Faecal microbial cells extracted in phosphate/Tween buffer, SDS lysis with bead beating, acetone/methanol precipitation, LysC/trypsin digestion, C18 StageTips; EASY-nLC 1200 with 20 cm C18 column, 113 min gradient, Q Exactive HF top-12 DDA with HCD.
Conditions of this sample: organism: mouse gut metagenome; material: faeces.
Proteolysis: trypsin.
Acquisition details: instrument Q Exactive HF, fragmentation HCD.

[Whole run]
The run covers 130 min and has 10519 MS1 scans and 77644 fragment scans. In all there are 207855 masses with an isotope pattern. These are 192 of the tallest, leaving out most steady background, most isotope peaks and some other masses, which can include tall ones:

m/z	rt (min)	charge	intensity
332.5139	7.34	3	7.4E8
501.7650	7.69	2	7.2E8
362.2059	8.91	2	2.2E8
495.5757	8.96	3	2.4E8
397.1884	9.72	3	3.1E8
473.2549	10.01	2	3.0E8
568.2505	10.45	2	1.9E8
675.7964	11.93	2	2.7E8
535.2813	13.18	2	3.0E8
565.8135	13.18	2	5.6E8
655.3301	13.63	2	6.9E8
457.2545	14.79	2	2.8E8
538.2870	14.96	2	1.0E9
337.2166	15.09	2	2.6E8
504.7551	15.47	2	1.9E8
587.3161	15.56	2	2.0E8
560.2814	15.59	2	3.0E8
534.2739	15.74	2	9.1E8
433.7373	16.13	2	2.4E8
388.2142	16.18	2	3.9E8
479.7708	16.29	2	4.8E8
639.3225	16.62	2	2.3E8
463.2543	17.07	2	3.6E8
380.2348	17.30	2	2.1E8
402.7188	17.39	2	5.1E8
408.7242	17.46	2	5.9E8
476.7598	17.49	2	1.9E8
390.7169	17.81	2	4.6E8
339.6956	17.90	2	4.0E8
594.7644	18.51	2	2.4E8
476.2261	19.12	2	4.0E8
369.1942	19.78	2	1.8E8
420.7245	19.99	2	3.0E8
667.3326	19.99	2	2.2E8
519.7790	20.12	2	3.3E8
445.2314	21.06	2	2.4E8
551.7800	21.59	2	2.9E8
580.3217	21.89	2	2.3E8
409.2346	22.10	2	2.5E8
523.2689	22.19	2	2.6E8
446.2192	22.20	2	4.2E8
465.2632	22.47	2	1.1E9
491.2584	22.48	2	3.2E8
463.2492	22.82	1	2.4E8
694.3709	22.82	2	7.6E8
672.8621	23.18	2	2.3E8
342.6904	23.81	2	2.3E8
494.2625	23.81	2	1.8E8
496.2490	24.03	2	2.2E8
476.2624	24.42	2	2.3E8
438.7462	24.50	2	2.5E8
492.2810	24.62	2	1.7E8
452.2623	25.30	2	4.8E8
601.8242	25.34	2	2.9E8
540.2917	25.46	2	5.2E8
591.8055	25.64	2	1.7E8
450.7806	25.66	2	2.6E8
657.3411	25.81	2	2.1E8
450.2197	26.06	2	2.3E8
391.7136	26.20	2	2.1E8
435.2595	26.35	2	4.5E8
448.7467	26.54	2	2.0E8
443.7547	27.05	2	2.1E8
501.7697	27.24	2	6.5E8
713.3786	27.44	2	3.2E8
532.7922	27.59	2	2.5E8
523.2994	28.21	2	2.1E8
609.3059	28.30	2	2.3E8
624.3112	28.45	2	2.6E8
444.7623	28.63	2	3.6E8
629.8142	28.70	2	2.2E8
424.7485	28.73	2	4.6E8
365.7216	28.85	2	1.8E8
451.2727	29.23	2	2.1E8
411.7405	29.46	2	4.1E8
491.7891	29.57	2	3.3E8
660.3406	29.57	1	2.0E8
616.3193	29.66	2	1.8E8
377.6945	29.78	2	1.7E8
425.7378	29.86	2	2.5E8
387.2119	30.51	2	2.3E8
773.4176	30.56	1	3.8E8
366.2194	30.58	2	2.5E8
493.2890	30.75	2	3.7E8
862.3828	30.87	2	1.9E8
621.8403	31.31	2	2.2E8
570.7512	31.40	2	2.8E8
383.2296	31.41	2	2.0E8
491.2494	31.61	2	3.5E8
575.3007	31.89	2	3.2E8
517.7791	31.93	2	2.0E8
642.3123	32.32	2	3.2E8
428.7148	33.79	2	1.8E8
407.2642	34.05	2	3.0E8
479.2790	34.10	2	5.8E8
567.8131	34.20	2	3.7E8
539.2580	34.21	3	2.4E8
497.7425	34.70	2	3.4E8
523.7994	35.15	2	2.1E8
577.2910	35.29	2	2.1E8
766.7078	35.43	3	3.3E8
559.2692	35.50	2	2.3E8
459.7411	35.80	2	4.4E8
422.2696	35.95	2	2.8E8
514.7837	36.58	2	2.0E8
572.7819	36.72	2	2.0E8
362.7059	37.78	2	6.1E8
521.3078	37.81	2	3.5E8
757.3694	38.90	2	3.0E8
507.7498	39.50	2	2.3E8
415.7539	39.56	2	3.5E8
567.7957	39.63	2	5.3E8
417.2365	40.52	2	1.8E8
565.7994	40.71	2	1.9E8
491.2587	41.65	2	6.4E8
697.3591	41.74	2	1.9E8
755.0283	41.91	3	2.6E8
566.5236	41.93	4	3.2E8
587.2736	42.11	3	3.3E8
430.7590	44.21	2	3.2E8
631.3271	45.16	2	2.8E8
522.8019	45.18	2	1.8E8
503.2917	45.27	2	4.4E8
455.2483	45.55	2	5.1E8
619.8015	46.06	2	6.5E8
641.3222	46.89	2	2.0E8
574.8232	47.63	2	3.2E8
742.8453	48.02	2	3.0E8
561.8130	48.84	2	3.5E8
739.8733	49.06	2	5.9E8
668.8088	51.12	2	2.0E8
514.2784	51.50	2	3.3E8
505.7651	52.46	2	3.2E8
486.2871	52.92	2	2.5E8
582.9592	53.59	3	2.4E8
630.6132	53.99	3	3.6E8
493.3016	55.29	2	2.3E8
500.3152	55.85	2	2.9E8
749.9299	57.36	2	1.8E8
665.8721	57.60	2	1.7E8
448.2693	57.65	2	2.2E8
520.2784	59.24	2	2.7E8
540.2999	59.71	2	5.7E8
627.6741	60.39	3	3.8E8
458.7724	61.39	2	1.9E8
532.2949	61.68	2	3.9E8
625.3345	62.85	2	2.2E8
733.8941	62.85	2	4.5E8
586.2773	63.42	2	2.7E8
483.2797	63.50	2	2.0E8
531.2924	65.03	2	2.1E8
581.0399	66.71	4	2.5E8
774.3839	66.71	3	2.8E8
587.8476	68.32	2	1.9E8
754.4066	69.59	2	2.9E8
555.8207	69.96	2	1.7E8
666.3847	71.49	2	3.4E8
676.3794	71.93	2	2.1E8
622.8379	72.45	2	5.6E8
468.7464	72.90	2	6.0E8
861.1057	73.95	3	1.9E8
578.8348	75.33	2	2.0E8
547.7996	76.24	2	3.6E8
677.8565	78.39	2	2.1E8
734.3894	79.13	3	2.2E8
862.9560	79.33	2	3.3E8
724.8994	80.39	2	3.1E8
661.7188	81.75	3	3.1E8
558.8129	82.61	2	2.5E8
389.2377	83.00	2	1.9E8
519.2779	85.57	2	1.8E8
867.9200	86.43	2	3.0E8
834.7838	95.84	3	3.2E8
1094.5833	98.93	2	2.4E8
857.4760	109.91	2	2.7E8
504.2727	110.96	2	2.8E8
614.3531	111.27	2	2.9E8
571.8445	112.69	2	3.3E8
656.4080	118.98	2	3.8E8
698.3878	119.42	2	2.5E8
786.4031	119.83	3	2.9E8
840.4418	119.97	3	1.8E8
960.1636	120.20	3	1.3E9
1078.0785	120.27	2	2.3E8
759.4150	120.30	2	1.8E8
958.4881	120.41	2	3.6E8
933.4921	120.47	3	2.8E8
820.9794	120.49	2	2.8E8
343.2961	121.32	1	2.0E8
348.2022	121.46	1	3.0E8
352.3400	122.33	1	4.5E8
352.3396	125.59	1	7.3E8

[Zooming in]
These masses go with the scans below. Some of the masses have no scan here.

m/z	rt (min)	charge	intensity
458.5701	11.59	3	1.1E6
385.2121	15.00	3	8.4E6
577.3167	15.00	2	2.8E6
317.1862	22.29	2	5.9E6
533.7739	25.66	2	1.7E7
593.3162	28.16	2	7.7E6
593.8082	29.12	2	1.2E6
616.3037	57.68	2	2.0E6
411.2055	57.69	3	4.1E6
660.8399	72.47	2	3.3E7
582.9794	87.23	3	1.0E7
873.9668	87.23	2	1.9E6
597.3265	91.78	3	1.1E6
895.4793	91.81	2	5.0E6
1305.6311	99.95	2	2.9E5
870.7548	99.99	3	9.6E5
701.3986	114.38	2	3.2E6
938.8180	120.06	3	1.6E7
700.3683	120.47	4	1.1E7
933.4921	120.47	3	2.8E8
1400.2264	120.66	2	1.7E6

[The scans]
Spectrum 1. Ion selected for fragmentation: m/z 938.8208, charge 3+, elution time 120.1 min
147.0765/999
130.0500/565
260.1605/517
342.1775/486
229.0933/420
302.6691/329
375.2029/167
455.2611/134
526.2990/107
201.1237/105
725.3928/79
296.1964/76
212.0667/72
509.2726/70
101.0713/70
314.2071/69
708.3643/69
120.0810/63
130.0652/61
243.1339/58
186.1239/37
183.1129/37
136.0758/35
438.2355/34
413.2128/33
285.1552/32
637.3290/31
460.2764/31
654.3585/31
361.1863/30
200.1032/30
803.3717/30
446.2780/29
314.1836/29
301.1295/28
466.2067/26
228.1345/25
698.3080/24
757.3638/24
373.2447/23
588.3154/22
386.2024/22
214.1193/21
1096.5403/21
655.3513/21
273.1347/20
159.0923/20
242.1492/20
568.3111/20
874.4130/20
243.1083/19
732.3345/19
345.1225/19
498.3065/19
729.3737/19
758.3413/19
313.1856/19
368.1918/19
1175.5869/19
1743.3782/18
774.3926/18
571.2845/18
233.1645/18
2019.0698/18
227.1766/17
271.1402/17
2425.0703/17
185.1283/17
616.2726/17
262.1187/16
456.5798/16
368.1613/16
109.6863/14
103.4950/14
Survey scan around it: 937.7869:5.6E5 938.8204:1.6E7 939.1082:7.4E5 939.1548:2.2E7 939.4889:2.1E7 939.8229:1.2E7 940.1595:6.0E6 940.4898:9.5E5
Rank 1: NNILAQAGQSM[Oxidation]LAQANQSTQGVLSLLQ
Confidence: 0.90
Fragment annotation: 101.0713: Imm-Q | 130.0500: y1-NH3 | 147.0765: y1 | 183.1129: int. LS-H2O | 185.1283: int. LA | 200.1032: int. AQ | 201.1237: int. LS | 212.0667: b2-NH3 | 227.1766: int. IL | 228.1345: int. NI | 229.0933: b2 | 242.1492: y2-H2O | 243.1083: int. NQ | 243.1339: y2-NH3 | 260.1605: y2 | 271.1402: int. AQA | 285.1552: int. QGV | 296.1964: int. LSL-H2O | 313.1856: int. LAQ | 314.1836: a3 | 314.2071: int. LSL | 342.1775: b3 | 373.2447: y3 | 386.2024: int. TQGV | 438.2355: b4-NH3 | 455.2611: b4 | 460.2764: y4 | 498.3065: a5 | 509.2726: b5-NH3 | 526.2990: b5 | 637.3290: b6-NH3 | 654.3585: b6 | 708.3643: b7-NH3 | 725.3928: b7

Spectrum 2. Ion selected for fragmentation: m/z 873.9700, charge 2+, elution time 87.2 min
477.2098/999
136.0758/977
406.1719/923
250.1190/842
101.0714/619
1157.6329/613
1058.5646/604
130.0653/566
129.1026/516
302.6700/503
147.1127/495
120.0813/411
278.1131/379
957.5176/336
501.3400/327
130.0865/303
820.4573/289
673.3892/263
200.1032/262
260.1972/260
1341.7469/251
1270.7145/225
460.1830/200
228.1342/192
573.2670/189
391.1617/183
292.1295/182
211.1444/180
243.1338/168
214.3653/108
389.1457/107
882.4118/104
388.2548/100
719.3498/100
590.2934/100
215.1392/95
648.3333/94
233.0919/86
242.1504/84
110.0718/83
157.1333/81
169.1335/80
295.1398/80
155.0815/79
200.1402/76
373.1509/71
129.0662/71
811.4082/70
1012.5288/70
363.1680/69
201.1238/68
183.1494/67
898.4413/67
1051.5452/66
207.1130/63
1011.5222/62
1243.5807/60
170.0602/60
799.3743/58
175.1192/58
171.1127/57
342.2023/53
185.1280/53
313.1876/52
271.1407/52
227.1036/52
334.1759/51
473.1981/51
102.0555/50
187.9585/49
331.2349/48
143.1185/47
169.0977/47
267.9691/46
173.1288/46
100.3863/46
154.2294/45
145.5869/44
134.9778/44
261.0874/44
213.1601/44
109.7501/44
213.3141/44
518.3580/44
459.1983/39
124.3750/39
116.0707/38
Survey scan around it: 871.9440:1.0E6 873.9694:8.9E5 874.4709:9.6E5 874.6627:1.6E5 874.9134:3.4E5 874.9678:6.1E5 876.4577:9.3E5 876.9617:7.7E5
Rank 1: NYQAIVTHFGDLGALK
Confidence: 0.90
Fragment annotation: 101.0714: Imm-Q | 110.0718: Imm-H | 120.0813: Imm-F | 129.0662: int. GA | 129.1026: y1-H2O | 130.0865: y1-NH3 | 136.0758: Imm-Y | 143.1185: int. LG-CO | 147.1127: y1 | 157.1333: int. AI-CO | 171.1127: int. LG | 173.1288: int. VT-CO | 185.1280: int. AI | 200.1032: int. QA | 201.1238: int. VT | 213.1601: int. IV | 242.1504: int. LGA | 250.1190: a2 | 260.1972: y2 | 261.0874: b2-NH3 | 278.1131: b2 | 292.1295: int. YQ | 313.1876: int. QAI | 331.2349: y3 | 363.1680: int. YQA | 388.2548: y4 | 389.1457: b3-NH3 | 406.1719: b3 | 459.1983: b4-H2O | 460.1830: b4-NH3 | 477.2098: b4 | 501.3400: y5 | 573.2670: b5-NH3 | 590.2934: b5 | 673.3892: y7 | 820.4573: y8 | 957.5176: y9 | 1058.5646: y10 | 1157.6329: y11 | 1270.7145: y12 | 1341.7469: y13

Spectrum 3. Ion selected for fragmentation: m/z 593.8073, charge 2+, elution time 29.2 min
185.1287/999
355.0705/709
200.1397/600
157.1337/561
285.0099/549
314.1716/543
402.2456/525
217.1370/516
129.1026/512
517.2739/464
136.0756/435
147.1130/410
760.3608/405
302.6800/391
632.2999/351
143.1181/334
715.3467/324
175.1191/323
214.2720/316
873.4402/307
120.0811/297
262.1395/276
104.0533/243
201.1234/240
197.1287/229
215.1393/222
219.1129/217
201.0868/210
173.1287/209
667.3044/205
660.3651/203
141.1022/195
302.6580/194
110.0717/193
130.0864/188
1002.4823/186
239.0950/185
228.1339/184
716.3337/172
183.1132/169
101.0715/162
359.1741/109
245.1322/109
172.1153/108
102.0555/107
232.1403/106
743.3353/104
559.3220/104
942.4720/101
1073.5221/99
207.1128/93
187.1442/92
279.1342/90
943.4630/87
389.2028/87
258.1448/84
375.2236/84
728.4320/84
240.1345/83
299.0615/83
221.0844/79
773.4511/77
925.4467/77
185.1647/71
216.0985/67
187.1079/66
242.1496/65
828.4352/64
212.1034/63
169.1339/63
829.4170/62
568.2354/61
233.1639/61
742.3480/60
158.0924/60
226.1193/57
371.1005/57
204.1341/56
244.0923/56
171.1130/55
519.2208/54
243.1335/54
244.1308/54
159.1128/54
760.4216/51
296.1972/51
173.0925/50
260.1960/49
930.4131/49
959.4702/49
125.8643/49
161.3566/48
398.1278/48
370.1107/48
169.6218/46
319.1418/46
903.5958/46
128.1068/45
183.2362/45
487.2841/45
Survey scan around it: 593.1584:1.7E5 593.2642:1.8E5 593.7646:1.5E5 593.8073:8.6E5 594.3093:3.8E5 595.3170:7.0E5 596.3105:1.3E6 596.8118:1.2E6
Rank 1: IAEIQDN[Deamidated]GIGR
Confidence: 0.99
Fragment annotation: 101.0715: Imm-Q | 102.0555: Imm-E | 157.1337: a2 | 158.0924: y1-NH3 | 175.1191: y1 | 185.1287: b2 | 228.1339: int. GIG | 232.1403: y2 | 314.1716: b3 | 402.2456: y4 | 517.2739: y5 | 632.2999: y6 | 742.3480: y7-H2O | 743.3353: y7-NH3 | 760.3608: y7 | 873.4402: y8 | 1002.4823: y9 | 1073.5221: y10

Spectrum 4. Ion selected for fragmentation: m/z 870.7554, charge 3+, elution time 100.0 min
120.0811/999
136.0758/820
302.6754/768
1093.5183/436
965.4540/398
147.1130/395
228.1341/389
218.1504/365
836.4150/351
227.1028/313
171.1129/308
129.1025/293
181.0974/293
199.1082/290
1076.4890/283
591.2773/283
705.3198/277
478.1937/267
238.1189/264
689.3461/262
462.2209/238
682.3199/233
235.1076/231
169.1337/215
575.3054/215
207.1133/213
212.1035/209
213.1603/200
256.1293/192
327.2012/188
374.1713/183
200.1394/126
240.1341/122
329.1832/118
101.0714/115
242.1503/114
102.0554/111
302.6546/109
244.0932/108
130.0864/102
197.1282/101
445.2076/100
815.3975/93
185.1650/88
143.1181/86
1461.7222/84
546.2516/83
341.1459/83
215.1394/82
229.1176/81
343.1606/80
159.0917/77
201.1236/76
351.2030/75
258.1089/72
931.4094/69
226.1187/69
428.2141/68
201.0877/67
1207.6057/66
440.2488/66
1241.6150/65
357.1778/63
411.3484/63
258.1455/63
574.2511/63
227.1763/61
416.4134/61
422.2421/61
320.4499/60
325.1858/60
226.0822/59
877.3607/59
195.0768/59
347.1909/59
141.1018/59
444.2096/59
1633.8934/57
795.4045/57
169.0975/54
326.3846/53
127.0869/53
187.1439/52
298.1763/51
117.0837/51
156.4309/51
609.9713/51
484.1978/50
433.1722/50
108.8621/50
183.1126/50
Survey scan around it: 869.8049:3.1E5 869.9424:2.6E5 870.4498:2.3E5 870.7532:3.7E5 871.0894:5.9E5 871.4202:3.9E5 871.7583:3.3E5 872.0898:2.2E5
Rank 1: YAENINPEFAGPTIQEFNLDEAK
Confidence: 0.99
Fragment annotation: 101.0714: Imm-Q | 102.0554: Imm-E | 120.0811: Imm-F | 129.1025: y1-H2O | 130.0864: y1-NH3 | 136.0758: Imm-Y | 147.1130: y1 | 171.1129: int. PT-CO | 181.0974: int. PT-H2O | 187.1439: int. TI-CO | 197.1282: int. TI-H2O | 199.1082: int. PT | 200.1394: y2-H2O | 201.0877: int. AE | 201.1236: y2-NH3 | 207.1133: a2 | 212.1035: int. NP | 215.1394: int. TI | 218.1504: y2 | 226.0822: int. EN-H2O | 226.1187: int. AGP | 227.1028: int. PE | 228.1341: int. NI | 229.1176: int. LD | 235.1076: b2 | 238.1189: int. GPT-H2O | 242.1503: int. IQ | 244.0932: int. EN | 256.1293: int. GPT | 258.1089: int. QE | 325.1858: int. INP | 329.1832: y3-H2O | 341.1459: int. NPE | 343.1606: int. NLD | 347.1909: y3 | 357.1778: int. ENI | 374.1713: int. PEF | 428.2141: int. AENI | 440.2488: int. PTIQ | 444.2096: y4-H2O | 445.2076: int. PEFA | 462.2209: y4 | 478.1937: b4 | 574.2511: b5-NH3 | 575.3054: y5 | 591.2773: b5 | 689.3461: y6 | 705.3198: b6 | 836.4150: y7 | 931.4094: b8 | 965.4540: y8 | 1076.4890: y9-NH3 | 1093.5183: y9 | 1461.7222: y13

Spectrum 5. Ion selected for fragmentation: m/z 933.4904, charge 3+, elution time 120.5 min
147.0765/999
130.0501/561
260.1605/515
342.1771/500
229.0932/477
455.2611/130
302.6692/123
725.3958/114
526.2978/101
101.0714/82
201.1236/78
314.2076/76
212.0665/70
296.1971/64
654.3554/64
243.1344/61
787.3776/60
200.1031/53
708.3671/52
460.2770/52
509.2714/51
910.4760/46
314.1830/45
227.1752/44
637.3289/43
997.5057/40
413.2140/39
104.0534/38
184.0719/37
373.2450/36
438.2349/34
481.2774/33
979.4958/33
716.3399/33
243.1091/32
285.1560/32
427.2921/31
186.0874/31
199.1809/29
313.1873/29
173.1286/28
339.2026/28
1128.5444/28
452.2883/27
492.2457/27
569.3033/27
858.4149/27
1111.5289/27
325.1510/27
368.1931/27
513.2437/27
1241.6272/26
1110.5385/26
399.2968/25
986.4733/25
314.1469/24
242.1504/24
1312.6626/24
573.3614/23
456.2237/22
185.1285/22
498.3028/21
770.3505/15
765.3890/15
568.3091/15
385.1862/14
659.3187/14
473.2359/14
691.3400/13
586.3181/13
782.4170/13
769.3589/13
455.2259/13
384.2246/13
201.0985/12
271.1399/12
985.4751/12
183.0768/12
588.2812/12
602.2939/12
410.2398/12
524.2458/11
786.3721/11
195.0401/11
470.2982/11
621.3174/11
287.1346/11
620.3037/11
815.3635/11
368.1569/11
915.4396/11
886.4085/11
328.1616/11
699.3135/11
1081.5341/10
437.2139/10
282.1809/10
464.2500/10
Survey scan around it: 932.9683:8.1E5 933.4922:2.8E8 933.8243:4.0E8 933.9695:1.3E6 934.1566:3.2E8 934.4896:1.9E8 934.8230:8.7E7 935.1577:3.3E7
Relative to scan 1, the neutral mass is about 15.99 Da lighter. The peaks in common include that scan's b4, b5, b6, b7, y1, y2, y3 and y4.
Rank 1: NNILAQAGQSMLAQANQSTQGVLSLLQ
Confidence: 0.99
Fragment annotation: 101.0714: Imm-Q | 104.0534: Imm-M | 130.0501: y1-NH3 | 147.0765: y1 | 173.1286: int. LS-CO | 185.1285: int. LA | 186.0874: int. GQ | 199.1809: int. IL-CO | 200.1031: int. AQ | 201.0985: a2 | 201.1236: int. LS | 212.0665: b2-NH3 | 227.1752: int. IL | 229.0932: b2 | 242.1504: y2-H2O | 243.1091: int. NQ | 243.1344: y2-NH3 | 260.1605: y2 | 271.1399: int. AQA | 285.1560: int. QGV | 287.1346: int. TQG | 296.1971: int. LSL-H2O | 313.1873: int. LAQ | 314.1469: int. QAN | 314.1830: a3 | 314.2076: int. LSL | 325.1510: b3-NH3 | 328.1616: int. AQAG | 342.1771: b3 | 373.2450: y3 | 384.2246: int. LAQA | 385.1862: int. QAGQ | 427.2921: int. LSLL | 438.2349: b4-NH3 | 455.2611: b4 | 460.2770: y4 | 498.3028: a5 | 509.2714: b5-NH3 | 526.2978: b5 | 573.3614: y5 | 637.3289: b6-NH3 | 654.3554: b6 | 708.3671: b7-NH3 | 725.3958: b7 | 765.3890: b8-NH3 | 782.4170: b8 | 910.4760: b9 | 979.4958: b10-H2O | 997.5057: b10 | 1110.5385: b11-H2O | 1111.5289: b11-NH3 | 1128.5444: b11 | 1241.6272: b12 | 1312.6626: b13

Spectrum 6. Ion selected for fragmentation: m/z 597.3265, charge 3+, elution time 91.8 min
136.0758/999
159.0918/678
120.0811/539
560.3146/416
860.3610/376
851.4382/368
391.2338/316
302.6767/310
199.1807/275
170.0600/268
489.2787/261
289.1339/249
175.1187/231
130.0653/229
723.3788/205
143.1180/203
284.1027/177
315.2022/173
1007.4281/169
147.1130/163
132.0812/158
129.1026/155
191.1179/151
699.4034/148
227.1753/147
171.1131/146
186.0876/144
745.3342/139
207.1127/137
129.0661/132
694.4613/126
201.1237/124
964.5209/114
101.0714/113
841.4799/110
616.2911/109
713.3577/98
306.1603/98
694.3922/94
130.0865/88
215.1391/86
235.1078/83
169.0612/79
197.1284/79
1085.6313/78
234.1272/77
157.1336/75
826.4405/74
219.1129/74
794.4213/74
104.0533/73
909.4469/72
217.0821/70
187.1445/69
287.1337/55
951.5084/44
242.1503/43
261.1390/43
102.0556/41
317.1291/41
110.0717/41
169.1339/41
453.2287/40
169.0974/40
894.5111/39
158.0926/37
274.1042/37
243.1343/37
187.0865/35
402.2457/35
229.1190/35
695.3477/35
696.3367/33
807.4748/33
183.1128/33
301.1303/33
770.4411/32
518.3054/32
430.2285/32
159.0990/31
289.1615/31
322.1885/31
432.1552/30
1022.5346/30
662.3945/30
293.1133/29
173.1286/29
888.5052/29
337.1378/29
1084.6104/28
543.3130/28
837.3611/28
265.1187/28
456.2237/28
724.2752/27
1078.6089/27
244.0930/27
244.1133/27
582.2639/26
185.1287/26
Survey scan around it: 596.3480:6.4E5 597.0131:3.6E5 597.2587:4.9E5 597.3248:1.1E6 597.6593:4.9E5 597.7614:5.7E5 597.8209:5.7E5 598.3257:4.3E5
Rank 1: GQTGQQLLLGAYASLNR
Confidence: 0.99
Fragment annotation: 101.0714: Imm-Q | 136.0758: Imm-Y | 158.0926: a2 | 169.0612: b2-NH3 | 175.1187: y1 | 186.0876: b2 | 242.1503: int. LGA | 287.1337: b3 | 289.1615: y2 | 402.2457: y3 | 489.2787: y4 | 560.3146: y5 | 582.2639: b6-H2O | 695.3477: b7-H2O | 696.3367: b7-NH3 | 713.3577: b7 | 723.3788: y6 | 794.4213: y7 | 826.4405: b8 | 851.4382: y8 | 964.5209: y9

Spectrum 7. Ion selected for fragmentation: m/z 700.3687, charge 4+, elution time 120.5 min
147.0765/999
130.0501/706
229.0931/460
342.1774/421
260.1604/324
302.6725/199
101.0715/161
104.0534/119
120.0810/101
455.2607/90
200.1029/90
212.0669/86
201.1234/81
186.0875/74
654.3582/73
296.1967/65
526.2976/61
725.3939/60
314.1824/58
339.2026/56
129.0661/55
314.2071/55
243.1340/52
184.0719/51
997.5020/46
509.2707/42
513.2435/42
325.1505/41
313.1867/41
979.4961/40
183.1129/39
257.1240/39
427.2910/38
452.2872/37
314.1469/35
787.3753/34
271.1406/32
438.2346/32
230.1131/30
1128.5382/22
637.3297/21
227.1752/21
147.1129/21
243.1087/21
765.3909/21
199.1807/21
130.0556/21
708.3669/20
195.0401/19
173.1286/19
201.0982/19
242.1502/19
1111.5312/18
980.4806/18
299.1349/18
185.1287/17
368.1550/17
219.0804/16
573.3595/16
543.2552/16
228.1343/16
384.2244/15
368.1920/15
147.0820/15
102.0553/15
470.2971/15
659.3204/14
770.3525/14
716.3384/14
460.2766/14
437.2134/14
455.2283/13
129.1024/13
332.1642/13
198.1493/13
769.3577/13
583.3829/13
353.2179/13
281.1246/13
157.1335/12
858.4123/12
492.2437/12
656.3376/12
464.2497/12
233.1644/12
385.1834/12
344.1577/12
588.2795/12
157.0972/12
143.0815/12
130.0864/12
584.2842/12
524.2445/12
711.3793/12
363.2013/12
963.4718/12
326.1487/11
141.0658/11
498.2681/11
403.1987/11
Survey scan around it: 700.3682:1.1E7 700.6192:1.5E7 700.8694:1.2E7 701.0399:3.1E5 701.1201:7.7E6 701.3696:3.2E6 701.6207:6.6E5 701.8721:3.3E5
The same neutral mass as scan 5, at another charge and at about the same time. Recurring here: that scan's b6, b7, b10, b11, y1, y2, y4 and y5.
Rank 1: NNILAQAGQSMLAQANQSTQGVLSLLQ
Confidence: 0.90
Fragment annotation: 101.0715: Imm-Q | 104.0534: Imm-M | 129.0661: y1-H2O | 129.1024: int. GV-CO | 130.0501: y1-NH3 | 147.0765: y1 | 157.0972: int. GV | 157.1335: int. LA-CO | 173.1286: int. LS-CO | 183.1129: int. LS-H2O | 185.1287: int. LA | 186.0875: int. GQ | 199.1807: int. IL-CO | 200.1029: int. AQ | 201.0982: a2 | 201.1234: int. LS | 212.0669: b2-NH3 | 219.0804: int. SM | 227.1752: int. IL | 228.1343: int. NI | 229.0931: b2 | 230.1131: int. TQ | 242.1502: y2-H2O | 243.1087: int. NQ | 243.1340: y2-NH3 | 257.1240: int. QAG | 260.1604: y2 | 271.1406: int. AQA | 296.1967: int. LSL-H2O | 313.1867: int. LAQ | 314.1469: int. QAN | 314.1824: a3 | 314.2071: int. LSL | 325.1505: b3-NH3 | 332.1642: int. SML | 342.1774: b3 | 344.1577: int. AGQS | 384.2244: int. LAQA | 385.1834: int. QAGQ | 403.1987: int. SMLA | 427.2910: int. LSLL | 438.2346: b4-NH3 | 455.2607: b4 | 460.2766: y4 | 509.2707: b5-NH3 | 526.2976: b5 | 573.3595: y5 | 637.3297: b6-NH3 | 654.3582: b6 | 708.3669: b7-NH3 | 725.3939: b7 | 765.3909: b8-NH3 | 979.4961: b10-H2O | 980.4806: b10-NH3 | 997.5020: b10 | 1128.5382: b11

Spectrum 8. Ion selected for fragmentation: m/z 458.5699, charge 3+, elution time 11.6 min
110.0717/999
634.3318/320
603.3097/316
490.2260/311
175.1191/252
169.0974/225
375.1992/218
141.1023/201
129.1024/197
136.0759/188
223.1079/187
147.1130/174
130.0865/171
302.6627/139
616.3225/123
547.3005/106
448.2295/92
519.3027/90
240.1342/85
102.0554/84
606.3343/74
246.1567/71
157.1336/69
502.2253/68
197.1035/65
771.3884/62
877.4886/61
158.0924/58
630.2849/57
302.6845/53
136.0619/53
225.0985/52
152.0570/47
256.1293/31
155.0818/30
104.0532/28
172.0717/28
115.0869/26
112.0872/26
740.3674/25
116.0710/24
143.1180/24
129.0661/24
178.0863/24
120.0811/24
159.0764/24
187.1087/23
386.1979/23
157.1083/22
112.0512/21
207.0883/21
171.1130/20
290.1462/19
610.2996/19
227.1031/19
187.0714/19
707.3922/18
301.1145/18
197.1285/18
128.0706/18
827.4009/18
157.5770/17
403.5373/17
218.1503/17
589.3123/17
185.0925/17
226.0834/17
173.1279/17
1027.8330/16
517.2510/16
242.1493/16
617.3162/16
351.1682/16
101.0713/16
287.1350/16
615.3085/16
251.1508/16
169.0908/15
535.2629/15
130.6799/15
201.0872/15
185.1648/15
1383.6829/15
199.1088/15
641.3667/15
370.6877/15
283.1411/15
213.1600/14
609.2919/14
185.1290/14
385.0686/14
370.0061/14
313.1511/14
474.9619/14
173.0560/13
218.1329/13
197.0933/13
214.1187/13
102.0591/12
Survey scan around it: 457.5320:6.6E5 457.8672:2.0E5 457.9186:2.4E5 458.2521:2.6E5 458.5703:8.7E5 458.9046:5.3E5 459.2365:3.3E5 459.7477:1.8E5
Rank 1: RYAGVSHIDAER
Confidence: 0.99
Fragment annotation: 101.0713: int. AG-CO | 102.0554: Imm-E | 110.0717: Imm-H | 112.0872: Imm-R-NH3 | 129.0661: int. AG | 136.0759: Imm-Y | 157.1083: y1-H2O | 158.0924: y1-NH3 | 159.0764: int. DA-CO | 169.0974: int. VS-H2O | 175.1191: y1 | 187.0714: int. DA | 187.1087: int. VS | 197.1035: int. SH-CO | 201.0872: int. AE | 207.0883: int. SH-H2O | 225.0985: int. SH | 251.1508: int. HI | 287.1350: y2-NH3 | 370.6877: y6^2+ | 375.1992: y3 | 386.1979: b7^2+ | 448.2295: b4 | 490.2260: y4 | 519.3027: a5 | 547.3005: b5 | 603.3097: y5 | 606.3343: a6 | 616.3225: b6-H2O | 634.3318: b6 | 740.3674: y6 | 771.3884: b7 | 827.4009: y7

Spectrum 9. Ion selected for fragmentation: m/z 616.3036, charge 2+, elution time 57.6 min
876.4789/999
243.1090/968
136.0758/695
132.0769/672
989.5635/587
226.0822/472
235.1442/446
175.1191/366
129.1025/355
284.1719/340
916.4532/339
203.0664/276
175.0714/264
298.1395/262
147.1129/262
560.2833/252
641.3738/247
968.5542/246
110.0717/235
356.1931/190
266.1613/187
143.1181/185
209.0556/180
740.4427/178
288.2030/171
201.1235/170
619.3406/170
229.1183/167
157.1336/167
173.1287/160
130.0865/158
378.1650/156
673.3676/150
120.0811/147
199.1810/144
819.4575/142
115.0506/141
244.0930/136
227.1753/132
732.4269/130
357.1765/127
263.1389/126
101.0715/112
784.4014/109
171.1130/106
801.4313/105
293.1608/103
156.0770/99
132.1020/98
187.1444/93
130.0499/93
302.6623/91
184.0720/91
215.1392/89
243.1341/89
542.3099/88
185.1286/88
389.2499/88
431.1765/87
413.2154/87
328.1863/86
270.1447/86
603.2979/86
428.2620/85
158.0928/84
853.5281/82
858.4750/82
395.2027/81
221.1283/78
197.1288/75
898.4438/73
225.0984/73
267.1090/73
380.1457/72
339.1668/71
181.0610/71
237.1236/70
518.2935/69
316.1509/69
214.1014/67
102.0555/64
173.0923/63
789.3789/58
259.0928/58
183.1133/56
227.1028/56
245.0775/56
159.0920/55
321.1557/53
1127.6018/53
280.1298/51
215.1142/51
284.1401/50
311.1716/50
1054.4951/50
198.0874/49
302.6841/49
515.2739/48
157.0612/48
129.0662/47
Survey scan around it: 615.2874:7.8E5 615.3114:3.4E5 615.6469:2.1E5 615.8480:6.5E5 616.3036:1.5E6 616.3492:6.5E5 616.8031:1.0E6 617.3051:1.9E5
Rank 1: DSLDQIFEHK
Confidence: 0.99
Fragment annotation: 101.0715: Imm-Q | 102.0555: Imm-E | 110.0717: Imm-H | 120.0811: Imm-F | 129.1025: y1-H2O | 130.0865: y1-NH3 | 147.1129: y1 | 175.0714: a2 | 203.0664: b2 | 266.1613: y2-H2O | 284.1719: y2 | 298.1395: b3-H2O | 316.1509: b3 | 357.1765: int. LDQ | 395.2027: y3-H2O | 413.2154: y3 | 431.1765: b4 | 515.2739: y8^2+ | 560.2833: y4 | 673.3676: y5 | 784.4014: y6-NH3 | 801.4313: y6 | 898.4438: y7-H2O | 916.4532: y7

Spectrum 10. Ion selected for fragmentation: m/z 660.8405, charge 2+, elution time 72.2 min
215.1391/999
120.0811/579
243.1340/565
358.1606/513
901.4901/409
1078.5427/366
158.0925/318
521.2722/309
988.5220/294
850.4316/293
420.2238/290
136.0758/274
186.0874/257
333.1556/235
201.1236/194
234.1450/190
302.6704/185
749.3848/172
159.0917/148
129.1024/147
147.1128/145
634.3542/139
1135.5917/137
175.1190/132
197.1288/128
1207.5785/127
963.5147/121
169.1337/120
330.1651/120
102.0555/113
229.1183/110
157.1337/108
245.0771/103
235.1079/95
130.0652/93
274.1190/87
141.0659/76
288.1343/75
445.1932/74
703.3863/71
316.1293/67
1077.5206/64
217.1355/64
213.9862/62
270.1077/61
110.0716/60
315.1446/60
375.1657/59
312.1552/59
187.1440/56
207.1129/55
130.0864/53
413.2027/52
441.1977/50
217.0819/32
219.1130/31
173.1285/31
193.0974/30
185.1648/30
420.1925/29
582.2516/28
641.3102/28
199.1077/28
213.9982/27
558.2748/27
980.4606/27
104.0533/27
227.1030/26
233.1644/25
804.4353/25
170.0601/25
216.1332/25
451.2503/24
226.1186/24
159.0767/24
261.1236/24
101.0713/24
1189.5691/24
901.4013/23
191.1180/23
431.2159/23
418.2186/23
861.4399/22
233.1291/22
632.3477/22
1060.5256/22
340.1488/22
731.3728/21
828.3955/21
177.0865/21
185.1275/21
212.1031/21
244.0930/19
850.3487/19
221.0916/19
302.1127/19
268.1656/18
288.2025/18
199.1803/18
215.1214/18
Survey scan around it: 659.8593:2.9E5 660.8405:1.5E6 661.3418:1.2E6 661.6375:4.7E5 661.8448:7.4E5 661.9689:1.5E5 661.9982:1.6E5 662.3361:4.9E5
Rank 1: NAFSPTATLGWR
Confidence: 0.99
Fragment annotation: 120.0811: Imm-F | 158.0925: a2 | 159.0917: Imm-W | 175.1190: y1 | 186.0874: b2 | 315.1446: b3-H2O | 316.1293: b3-NH3 | 333.1556: b3 | 418.2186: y3 | 420.1925: b4 | 451.2503: y8^2+ | 632.3477: y5 | 703.3863: y6 | 804.4353: y7 | 901.4901: y8 | 988.5220: y9 | 1135.5917: y10

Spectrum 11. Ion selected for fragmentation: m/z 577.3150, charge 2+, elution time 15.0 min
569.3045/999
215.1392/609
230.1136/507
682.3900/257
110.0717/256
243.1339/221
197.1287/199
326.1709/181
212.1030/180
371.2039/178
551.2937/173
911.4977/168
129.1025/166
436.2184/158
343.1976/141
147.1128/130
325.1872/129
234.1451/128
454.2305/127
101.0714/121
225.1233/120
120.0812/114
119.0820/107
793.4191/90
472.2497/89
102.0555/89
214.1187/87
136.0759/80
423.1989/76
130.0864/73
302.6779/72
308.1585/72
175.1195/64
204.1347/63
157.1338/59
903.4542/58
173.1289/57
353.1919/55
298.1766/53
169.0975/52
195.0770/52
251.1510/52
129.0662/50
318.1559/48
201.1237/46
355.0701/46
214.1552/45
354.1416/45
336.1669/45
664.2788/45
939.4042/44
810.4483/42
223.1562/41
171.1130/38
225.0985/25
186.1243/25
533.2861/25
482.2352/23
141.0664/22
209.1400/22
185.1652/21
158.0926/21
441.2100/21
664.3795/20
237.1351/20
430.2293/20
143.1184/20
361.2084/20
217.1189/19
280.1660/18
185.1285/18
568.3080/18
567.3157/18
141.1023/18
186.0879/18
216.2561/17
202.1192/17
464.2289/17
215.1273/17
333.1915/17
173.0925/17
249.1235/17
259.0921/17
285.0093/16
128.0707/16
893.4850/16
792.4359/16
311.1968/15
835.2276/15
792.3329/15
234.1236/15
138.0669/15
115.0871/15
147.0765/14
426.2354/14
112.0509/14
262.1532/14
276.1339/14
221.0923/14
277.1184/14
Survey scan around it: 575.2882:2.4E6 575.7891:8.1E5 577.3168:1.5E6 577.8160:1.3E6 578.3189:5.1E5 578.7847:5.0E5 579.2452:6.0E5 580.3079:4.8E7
Rank 1: ELTQIPTHSK
Confidence: 0.99
Fragment annotation: 101.0714: Imm-Q | 102.0555: a1 | 110.0717: Imm-H | 129.1025: y1-H2O | 130.0864: y1-NH3 | 147.1128: y1 | 202.1192: int. TQ-CO | 212.1030: int. TQ-H2O | 215.1392: a2 | 217.1189: y2-NH3 | 225.0985: int. HS | 225.1233: b2-H2O | 230.1136: int. TQ | 234.1451: y2 | 243.1339: b2 | 318.1559: int. PTH-H2O | 325.1872: int. LTQ-H2O | 326.1709: b3-H2O | 336.1669: int. PTH | 343.1976: int. LTQ | 353.1919: y3-H2O | 371.2039: y3 | 423.1989: int. PTHS | 454.2305: b4-H2O | 472.2497: y4 | 551.2937: y5-H2O | 567.3157: b5-H2O | 568.3080: prec-H2O^2+ | 569.3045: y5 | 792.4359: y7-H2O | 793.4191: y7-NH3 | 810.4483: y7 | 893.4850: y8-H2O | 903.4542: b8-NH3 | 911.4977: y8

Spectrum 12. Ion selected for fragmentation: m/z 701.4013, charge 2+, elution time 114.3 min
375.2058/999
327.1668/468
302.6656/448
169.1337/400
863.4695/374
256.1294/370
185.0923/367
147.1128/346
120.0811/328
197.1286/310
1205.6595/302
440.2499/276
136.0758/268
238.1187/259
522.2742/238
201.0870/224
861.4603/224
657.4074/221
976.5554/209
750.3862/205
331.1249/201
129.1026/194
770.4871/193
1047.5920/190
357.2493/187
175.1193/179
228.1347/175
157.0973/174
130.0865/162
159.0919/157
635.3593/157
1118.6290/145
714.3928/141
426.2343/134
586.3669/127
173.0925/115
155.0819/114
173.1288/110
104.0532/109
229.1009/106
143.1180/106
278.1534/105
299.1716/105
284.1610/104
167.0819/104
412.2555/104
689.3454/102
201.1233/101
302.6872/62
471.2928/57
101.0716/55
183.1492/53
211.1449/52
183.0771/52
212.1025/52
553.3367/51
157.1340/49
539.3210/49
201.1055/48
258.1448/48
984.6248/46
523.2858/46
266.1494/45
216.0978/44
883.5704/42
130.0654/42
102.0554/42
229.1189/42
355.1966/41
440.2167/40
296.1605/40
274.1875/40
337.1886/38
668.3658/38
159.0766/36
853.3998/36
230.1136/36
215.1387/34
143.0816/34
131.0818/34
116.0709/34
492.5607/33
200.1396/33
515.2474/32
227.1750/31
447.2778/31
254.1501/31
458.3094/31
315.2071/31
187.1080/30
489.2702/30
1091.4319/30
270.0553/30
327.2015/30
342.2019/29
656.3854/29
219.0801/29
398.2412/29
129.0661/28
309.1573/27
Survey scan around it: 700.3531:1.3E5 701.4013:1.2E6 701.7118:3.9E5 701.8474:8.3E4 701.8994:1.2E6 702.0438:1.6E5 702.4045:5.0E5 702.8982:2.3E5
Rank 1: VPSAAIIDLFPMK
Confidence: 0.90
Fragment annotation: 104.0532: Imm-M | 120.0811: Imm-F | 129.1026: y1-H2O | 130.0865: y1-NH3 | 147.1128: y1 | 169.1337: a2 | 197.1286: b2 | 212.1025: int. SAA-H2O | 230.1136: int. SAA | 238.1187: int. PSA-H2O | 256.1294: int. PSA | 266.1494: b3-H2O | 278.1534: y2 | 284.1610: b3 | 327.1668: int. PSAA | 327.2015: a4 | 337.1886: b4-H2O | 342.2019: int. IID | 355.1966: b4 | 375.2058: y3 | 398.2412: a5 | 426.2343: b5 | 440.2499: int. PSAAI | 489.2702: int. IDLF | 522.2742: y4 | 539.3210: b6 | 553.3367: int. PSAAII | 635.3593: y5 | 750.3862: y6 | 863.4695: y7 | 976.5554: y8 | 1047.5920: y9 | 1118.6290: y10 | 1205.6595: y11

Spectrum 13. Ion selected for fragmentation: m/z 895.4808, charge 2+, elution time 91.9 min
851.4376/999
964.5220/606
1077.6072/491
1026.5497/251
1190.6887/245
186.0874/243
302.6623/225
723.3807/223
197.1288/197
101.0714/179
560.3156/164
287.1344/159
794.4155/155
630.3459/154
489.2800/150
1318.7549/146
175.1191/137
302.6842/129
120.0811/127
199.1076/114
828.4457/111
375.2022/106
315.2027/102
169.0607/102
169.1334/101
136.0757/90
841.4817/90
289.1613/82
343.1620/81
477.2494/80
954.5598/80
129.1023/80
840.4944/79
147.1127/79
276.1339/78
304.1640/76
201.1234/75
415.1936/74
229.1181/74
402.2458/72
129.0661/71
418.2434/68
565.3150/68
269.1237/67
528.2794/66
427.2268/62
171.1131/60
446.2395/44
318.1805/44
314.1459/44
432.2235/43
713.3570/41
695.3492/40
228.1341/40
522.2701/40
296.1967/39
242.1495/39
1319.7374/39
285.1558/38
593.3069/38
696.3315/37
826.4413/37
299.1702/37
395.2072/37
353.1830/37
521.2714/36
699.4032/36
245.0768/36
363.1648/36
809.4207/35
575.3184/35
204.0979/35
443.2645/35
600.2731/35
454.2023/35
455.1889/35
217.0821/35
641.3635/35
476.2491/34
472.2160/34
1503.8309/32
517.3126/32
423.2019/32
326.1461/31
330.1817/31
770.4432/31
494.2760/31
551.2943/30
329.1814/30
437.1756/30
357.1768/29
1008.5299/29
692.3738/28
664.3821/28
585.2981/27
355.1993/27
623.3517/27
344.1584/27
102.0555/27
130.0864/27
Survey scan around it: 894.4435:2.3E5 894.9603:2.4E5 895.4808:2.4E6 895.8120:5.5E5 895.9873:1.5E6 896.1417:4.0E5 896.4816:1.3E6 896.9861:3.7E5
Same neutral mass as scan 6, at another charge and at about the same time. Recurring here: scan 6's y2, y3, y4, y5, y6, y7, y8 and y9.
Rank 1: GQTGQQLLLGAYASLNR
Confidence: 0.99
Fragment annotation: 101.0714: Imm-Q | 129.0661: int. GA | 136.0757: Imm-Y | 169.0607: b2-NH3 | 171.1131: int. LG | 175.1191: y1 | 186.0874: b2 | 201.1234: int. SL | 228.1341: int. LN | 242.1495: int. QL | 269.1237: b3-H2O | 287.1344: b3 | 289.1613: y2 | 314.1459: int. GQQ | 326.1461: b4-H2O | 344.1584: b4 | 363.1648: int. GAYA | 402.2458: y3 | 415.1936: int. QTGQ | 427.2268: int. GQQL | 454.2023: b5-H2O | 455.1889: b5-NH3 | 472.2160: b5 | 489.2800: y4 | 560.3156: y5 | 600.2731: b6 | 695.3492: b7-H2O | 696.3315: b7-NH3 | 713.3570: b7 | 723.3807: y6 | 794.4155: y7 | 809.4207: b8-NH3 | 826.4413: b8 | 851.4376: y8 | 964.5220: y9 | 1077.6072: y10 | 1190.6887: y11 | 1318.7549: y12 | 1503.8309: y14

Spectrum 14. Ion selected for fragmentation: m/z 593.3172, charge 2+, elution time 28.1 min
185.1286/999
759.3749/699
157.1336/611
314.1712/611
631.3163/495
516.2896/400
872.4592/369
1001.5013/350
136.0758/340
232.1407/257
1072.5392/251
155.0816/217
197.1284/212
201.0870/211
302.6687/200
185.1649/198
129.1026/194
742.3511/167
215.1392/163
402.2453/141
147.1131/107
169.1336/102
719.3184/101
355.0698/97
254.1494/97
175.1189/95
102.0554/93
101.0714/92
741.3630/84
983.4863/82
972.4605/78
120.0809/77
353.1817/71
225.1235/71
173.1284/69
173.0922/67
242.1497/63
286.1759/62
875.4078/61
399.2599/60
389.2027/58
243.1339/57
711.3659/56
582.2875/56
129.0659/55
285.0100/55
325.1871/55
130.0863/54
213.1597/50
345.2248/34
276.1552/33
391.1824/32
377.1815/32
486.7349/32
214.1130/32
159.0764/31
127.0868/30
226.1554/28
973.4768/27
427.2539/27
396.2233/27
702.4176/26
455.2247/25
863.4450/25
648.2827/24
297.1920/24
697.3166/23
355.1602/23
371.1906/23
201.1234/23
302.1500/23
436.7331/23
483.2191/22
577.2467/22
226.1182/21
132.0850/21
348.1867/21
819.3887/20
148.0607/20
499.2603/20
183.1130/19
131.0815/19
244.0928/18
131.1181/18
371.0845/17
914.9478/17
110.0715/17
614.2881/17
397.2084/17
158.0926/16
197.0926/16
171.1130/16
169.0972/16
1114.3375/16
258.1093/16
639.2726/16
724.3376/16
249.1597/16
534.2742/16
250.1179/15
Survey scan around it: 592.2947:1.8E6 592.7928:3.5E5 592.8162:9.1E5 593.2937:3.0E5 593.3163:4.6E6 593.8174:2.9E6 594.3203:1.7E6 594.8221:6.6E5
Compared with scan 3, the neutral mass is about 0.98 Da lighter. Recurring here: scan 3's b2, b3, y1, y2 and y4. Shifted by that mass: scan 3's y5 to 516.2896, y6 to 631.3163, y7 to 759.3749, y8 to 872.4592, y9 to 1001.5013.
Rank 1: IAEIQDNGIGR
Confidence: 0.99
Fragment annotation: 101.0714: Imm-Q | 102.0554: Imm-E | 157.1336: a2 | 158.0926: y1-NH3 | 171.1130: int. GI | 173.0922: int. AE-CO | 175.1189: y1 | 185.1286: b2 | 201.0870: int. AE | 215.1392: int. EI-CO | 225.1235: int. EI-H2O | 232.1407: y2 | 242.1497: int. IQ | 243.1339: int. EI | 244.0928: int. QD | 286.1759: a3 | 314.1712: b3 | 345.2248: y3 | 353.1817: int. EIQ-H2O | 371.1906: int. EIQ | 399.2599: a4 | 402.2453: y4 | 427.2539: b4 | 436.7331: y8^2+ | 499.2603: y5-NH3 | 516.2896: y5 | 614.2881: y6-NH3 | 631.3163: y6 | 741.3630: y7-H2O | 742.3511: y7-NH3 | 759.3749: y7 | 872.4592: y8 | 983.4863: y9-H2O | 1001.5013: y9 | 1072.5392: y10

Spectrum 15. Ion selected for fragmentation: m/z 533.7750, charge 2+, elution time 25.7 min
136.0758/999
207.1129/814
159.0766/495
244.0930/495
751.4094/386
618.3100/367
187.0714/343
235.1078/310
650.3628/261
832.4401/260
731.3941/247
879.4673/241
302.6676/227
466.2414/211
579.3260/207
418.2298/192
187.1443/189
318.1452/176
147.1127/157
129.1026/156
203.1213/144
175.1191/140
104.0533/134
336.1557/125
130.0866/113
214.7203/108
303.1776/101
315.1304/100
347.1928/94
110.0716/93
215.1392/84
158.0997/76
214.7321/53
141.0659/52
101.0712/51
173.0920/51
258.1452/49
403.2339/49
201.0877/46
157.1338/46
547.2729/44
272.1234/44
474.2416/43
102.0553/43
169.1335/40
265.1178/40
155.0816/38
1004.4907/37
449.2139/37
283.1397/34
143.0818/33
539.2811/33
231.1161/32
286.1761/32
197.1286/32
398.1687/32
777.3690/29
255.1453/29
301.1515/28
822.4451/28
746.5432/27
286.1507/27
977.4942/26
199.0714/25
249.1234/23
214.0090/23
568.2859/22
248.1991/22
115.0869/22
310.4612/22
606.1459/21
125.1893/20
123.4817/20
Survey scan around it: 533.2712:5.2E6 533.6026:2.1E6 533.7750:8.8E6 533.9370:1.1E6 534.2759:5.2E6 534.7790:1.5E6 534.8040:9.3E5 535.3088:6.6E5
Rank 1: DAGATAIYGAR isolated at M+1
Confidence: 0.99
Fragment annotation: 136.0758: Imm-Y | 155.0816: int. AT-H2O | 159.0766: a2 | 173.0920: int. AT | 175.1191: y1 | 187.0714: b2 | 244.0930: b3 | 286.1507: y3-NH3 | 286.1761: int. TAI | 301.1515: int. AGAT | 303.1776: y3 | 315.1304: b4 | 398.1687: b5-H2O | 449.2139: y4-NH3 | 466.2414: y4 | 579.3260: y5 | 650.3628: y6 | 751.4094: y7 | 822.4451: y8 | 879.4673: y9

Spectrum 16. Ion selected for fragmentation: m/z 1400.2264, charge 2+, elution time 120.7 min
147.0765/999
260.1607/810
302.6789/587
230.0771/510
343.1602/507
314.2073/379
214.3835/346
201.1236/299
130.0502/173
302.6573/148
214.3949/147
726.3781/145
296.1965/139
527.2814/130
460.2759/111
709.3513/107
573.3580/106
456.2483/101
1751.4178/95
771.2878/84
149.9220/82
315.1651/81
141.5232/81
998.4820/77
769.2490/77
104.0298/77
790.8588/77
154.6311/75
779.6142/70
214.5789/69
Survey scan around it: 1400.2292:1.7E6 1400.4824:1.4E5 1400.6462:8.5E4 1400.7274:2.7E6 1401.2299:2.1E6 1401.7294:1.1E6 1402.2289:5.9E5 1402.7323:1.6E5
Against scan 5, the neutral mass is about 0.99 Da heavier. Shared peaks include scan 5's y1, y2, y4 and y5. Moved by the same mass: scan 5's b2 to 230.0771, b3 to 343.1602, b4 to 456.2483, b5 to 527.2814, b7 to 726.3781.
Rank 1: NN[Deamidated]ILAQAGQSMLAQANQSTQGVLSLLQ
Confidence: 0.55
Alternatives: N[Deamidated]NILAQAGQSMLAQANQSTQGVLSLLQ (confidence 0.30)
Fragment annotation for the leading candidate: 130.0502: y1-NH3 | 147.0765: y1 | 201.1236: int. LS | 230.0771: b2 | 260.1607: y2 | 296.1965: int. LSL-H2O | 314.2073: int. LSL | 315.1651: a3 | 343.1602: b3 | 456.2483: b4 | 460.2759: y4 | 527.2814: b5 | 573.3580: y5 | 709.3513: b7-NH3 | 726.3781: b7 | 998.4820: b10

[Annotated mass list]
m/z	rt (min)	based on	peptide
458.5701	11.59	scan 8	RYAGVSHIDAER
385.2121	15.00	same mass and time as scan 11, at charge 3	ELTQIPTHSK
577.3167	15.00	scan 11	ELTQIPTHSK
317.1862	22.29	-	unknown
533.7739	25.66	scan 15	DAGATAIYGAR isolated at M+1
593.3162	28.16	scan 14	IAEIQDNGIGR
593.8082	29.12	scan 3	IAEIQDN[Deamidated]GIGR
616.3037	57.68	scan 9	DSLDQIFEHK
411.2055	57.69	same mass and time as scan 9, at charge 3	DSLDQIFEHK
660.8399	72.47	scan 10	NAFSPTATLGWR
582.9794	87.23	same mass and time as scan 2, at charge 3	NYQAIVTHFGDLGALK
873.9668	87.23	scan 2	NYQAIVTHFGDLGALK
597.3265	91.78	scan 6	GQTGQQLLLGAYASLNR
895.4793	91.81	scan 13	GQTGQQLLLGAYASLNR
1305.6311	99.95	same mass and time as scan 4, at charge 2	YAENINPEFAGPTIQEFNLDEAK
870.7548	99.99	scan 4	YAENINPEFAGPTIQEFNLDEAK
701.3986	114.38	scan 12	VPSAAIIDLFPMK
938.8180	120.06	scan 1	NNILAQAGQSM[Oxidation]LAQANQSTQGVLSLLQ
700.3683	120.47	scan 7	NNILAQAGQSMLAQANQSTQGVLSLLQ
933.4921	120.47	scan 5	NNILAQAGQSMLAQANQSTQGVLSLLQ
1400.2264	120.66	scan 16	NN[Deamidated]ILAQAGQSMLAQANQSTQGVLSLLQ (site uncertain)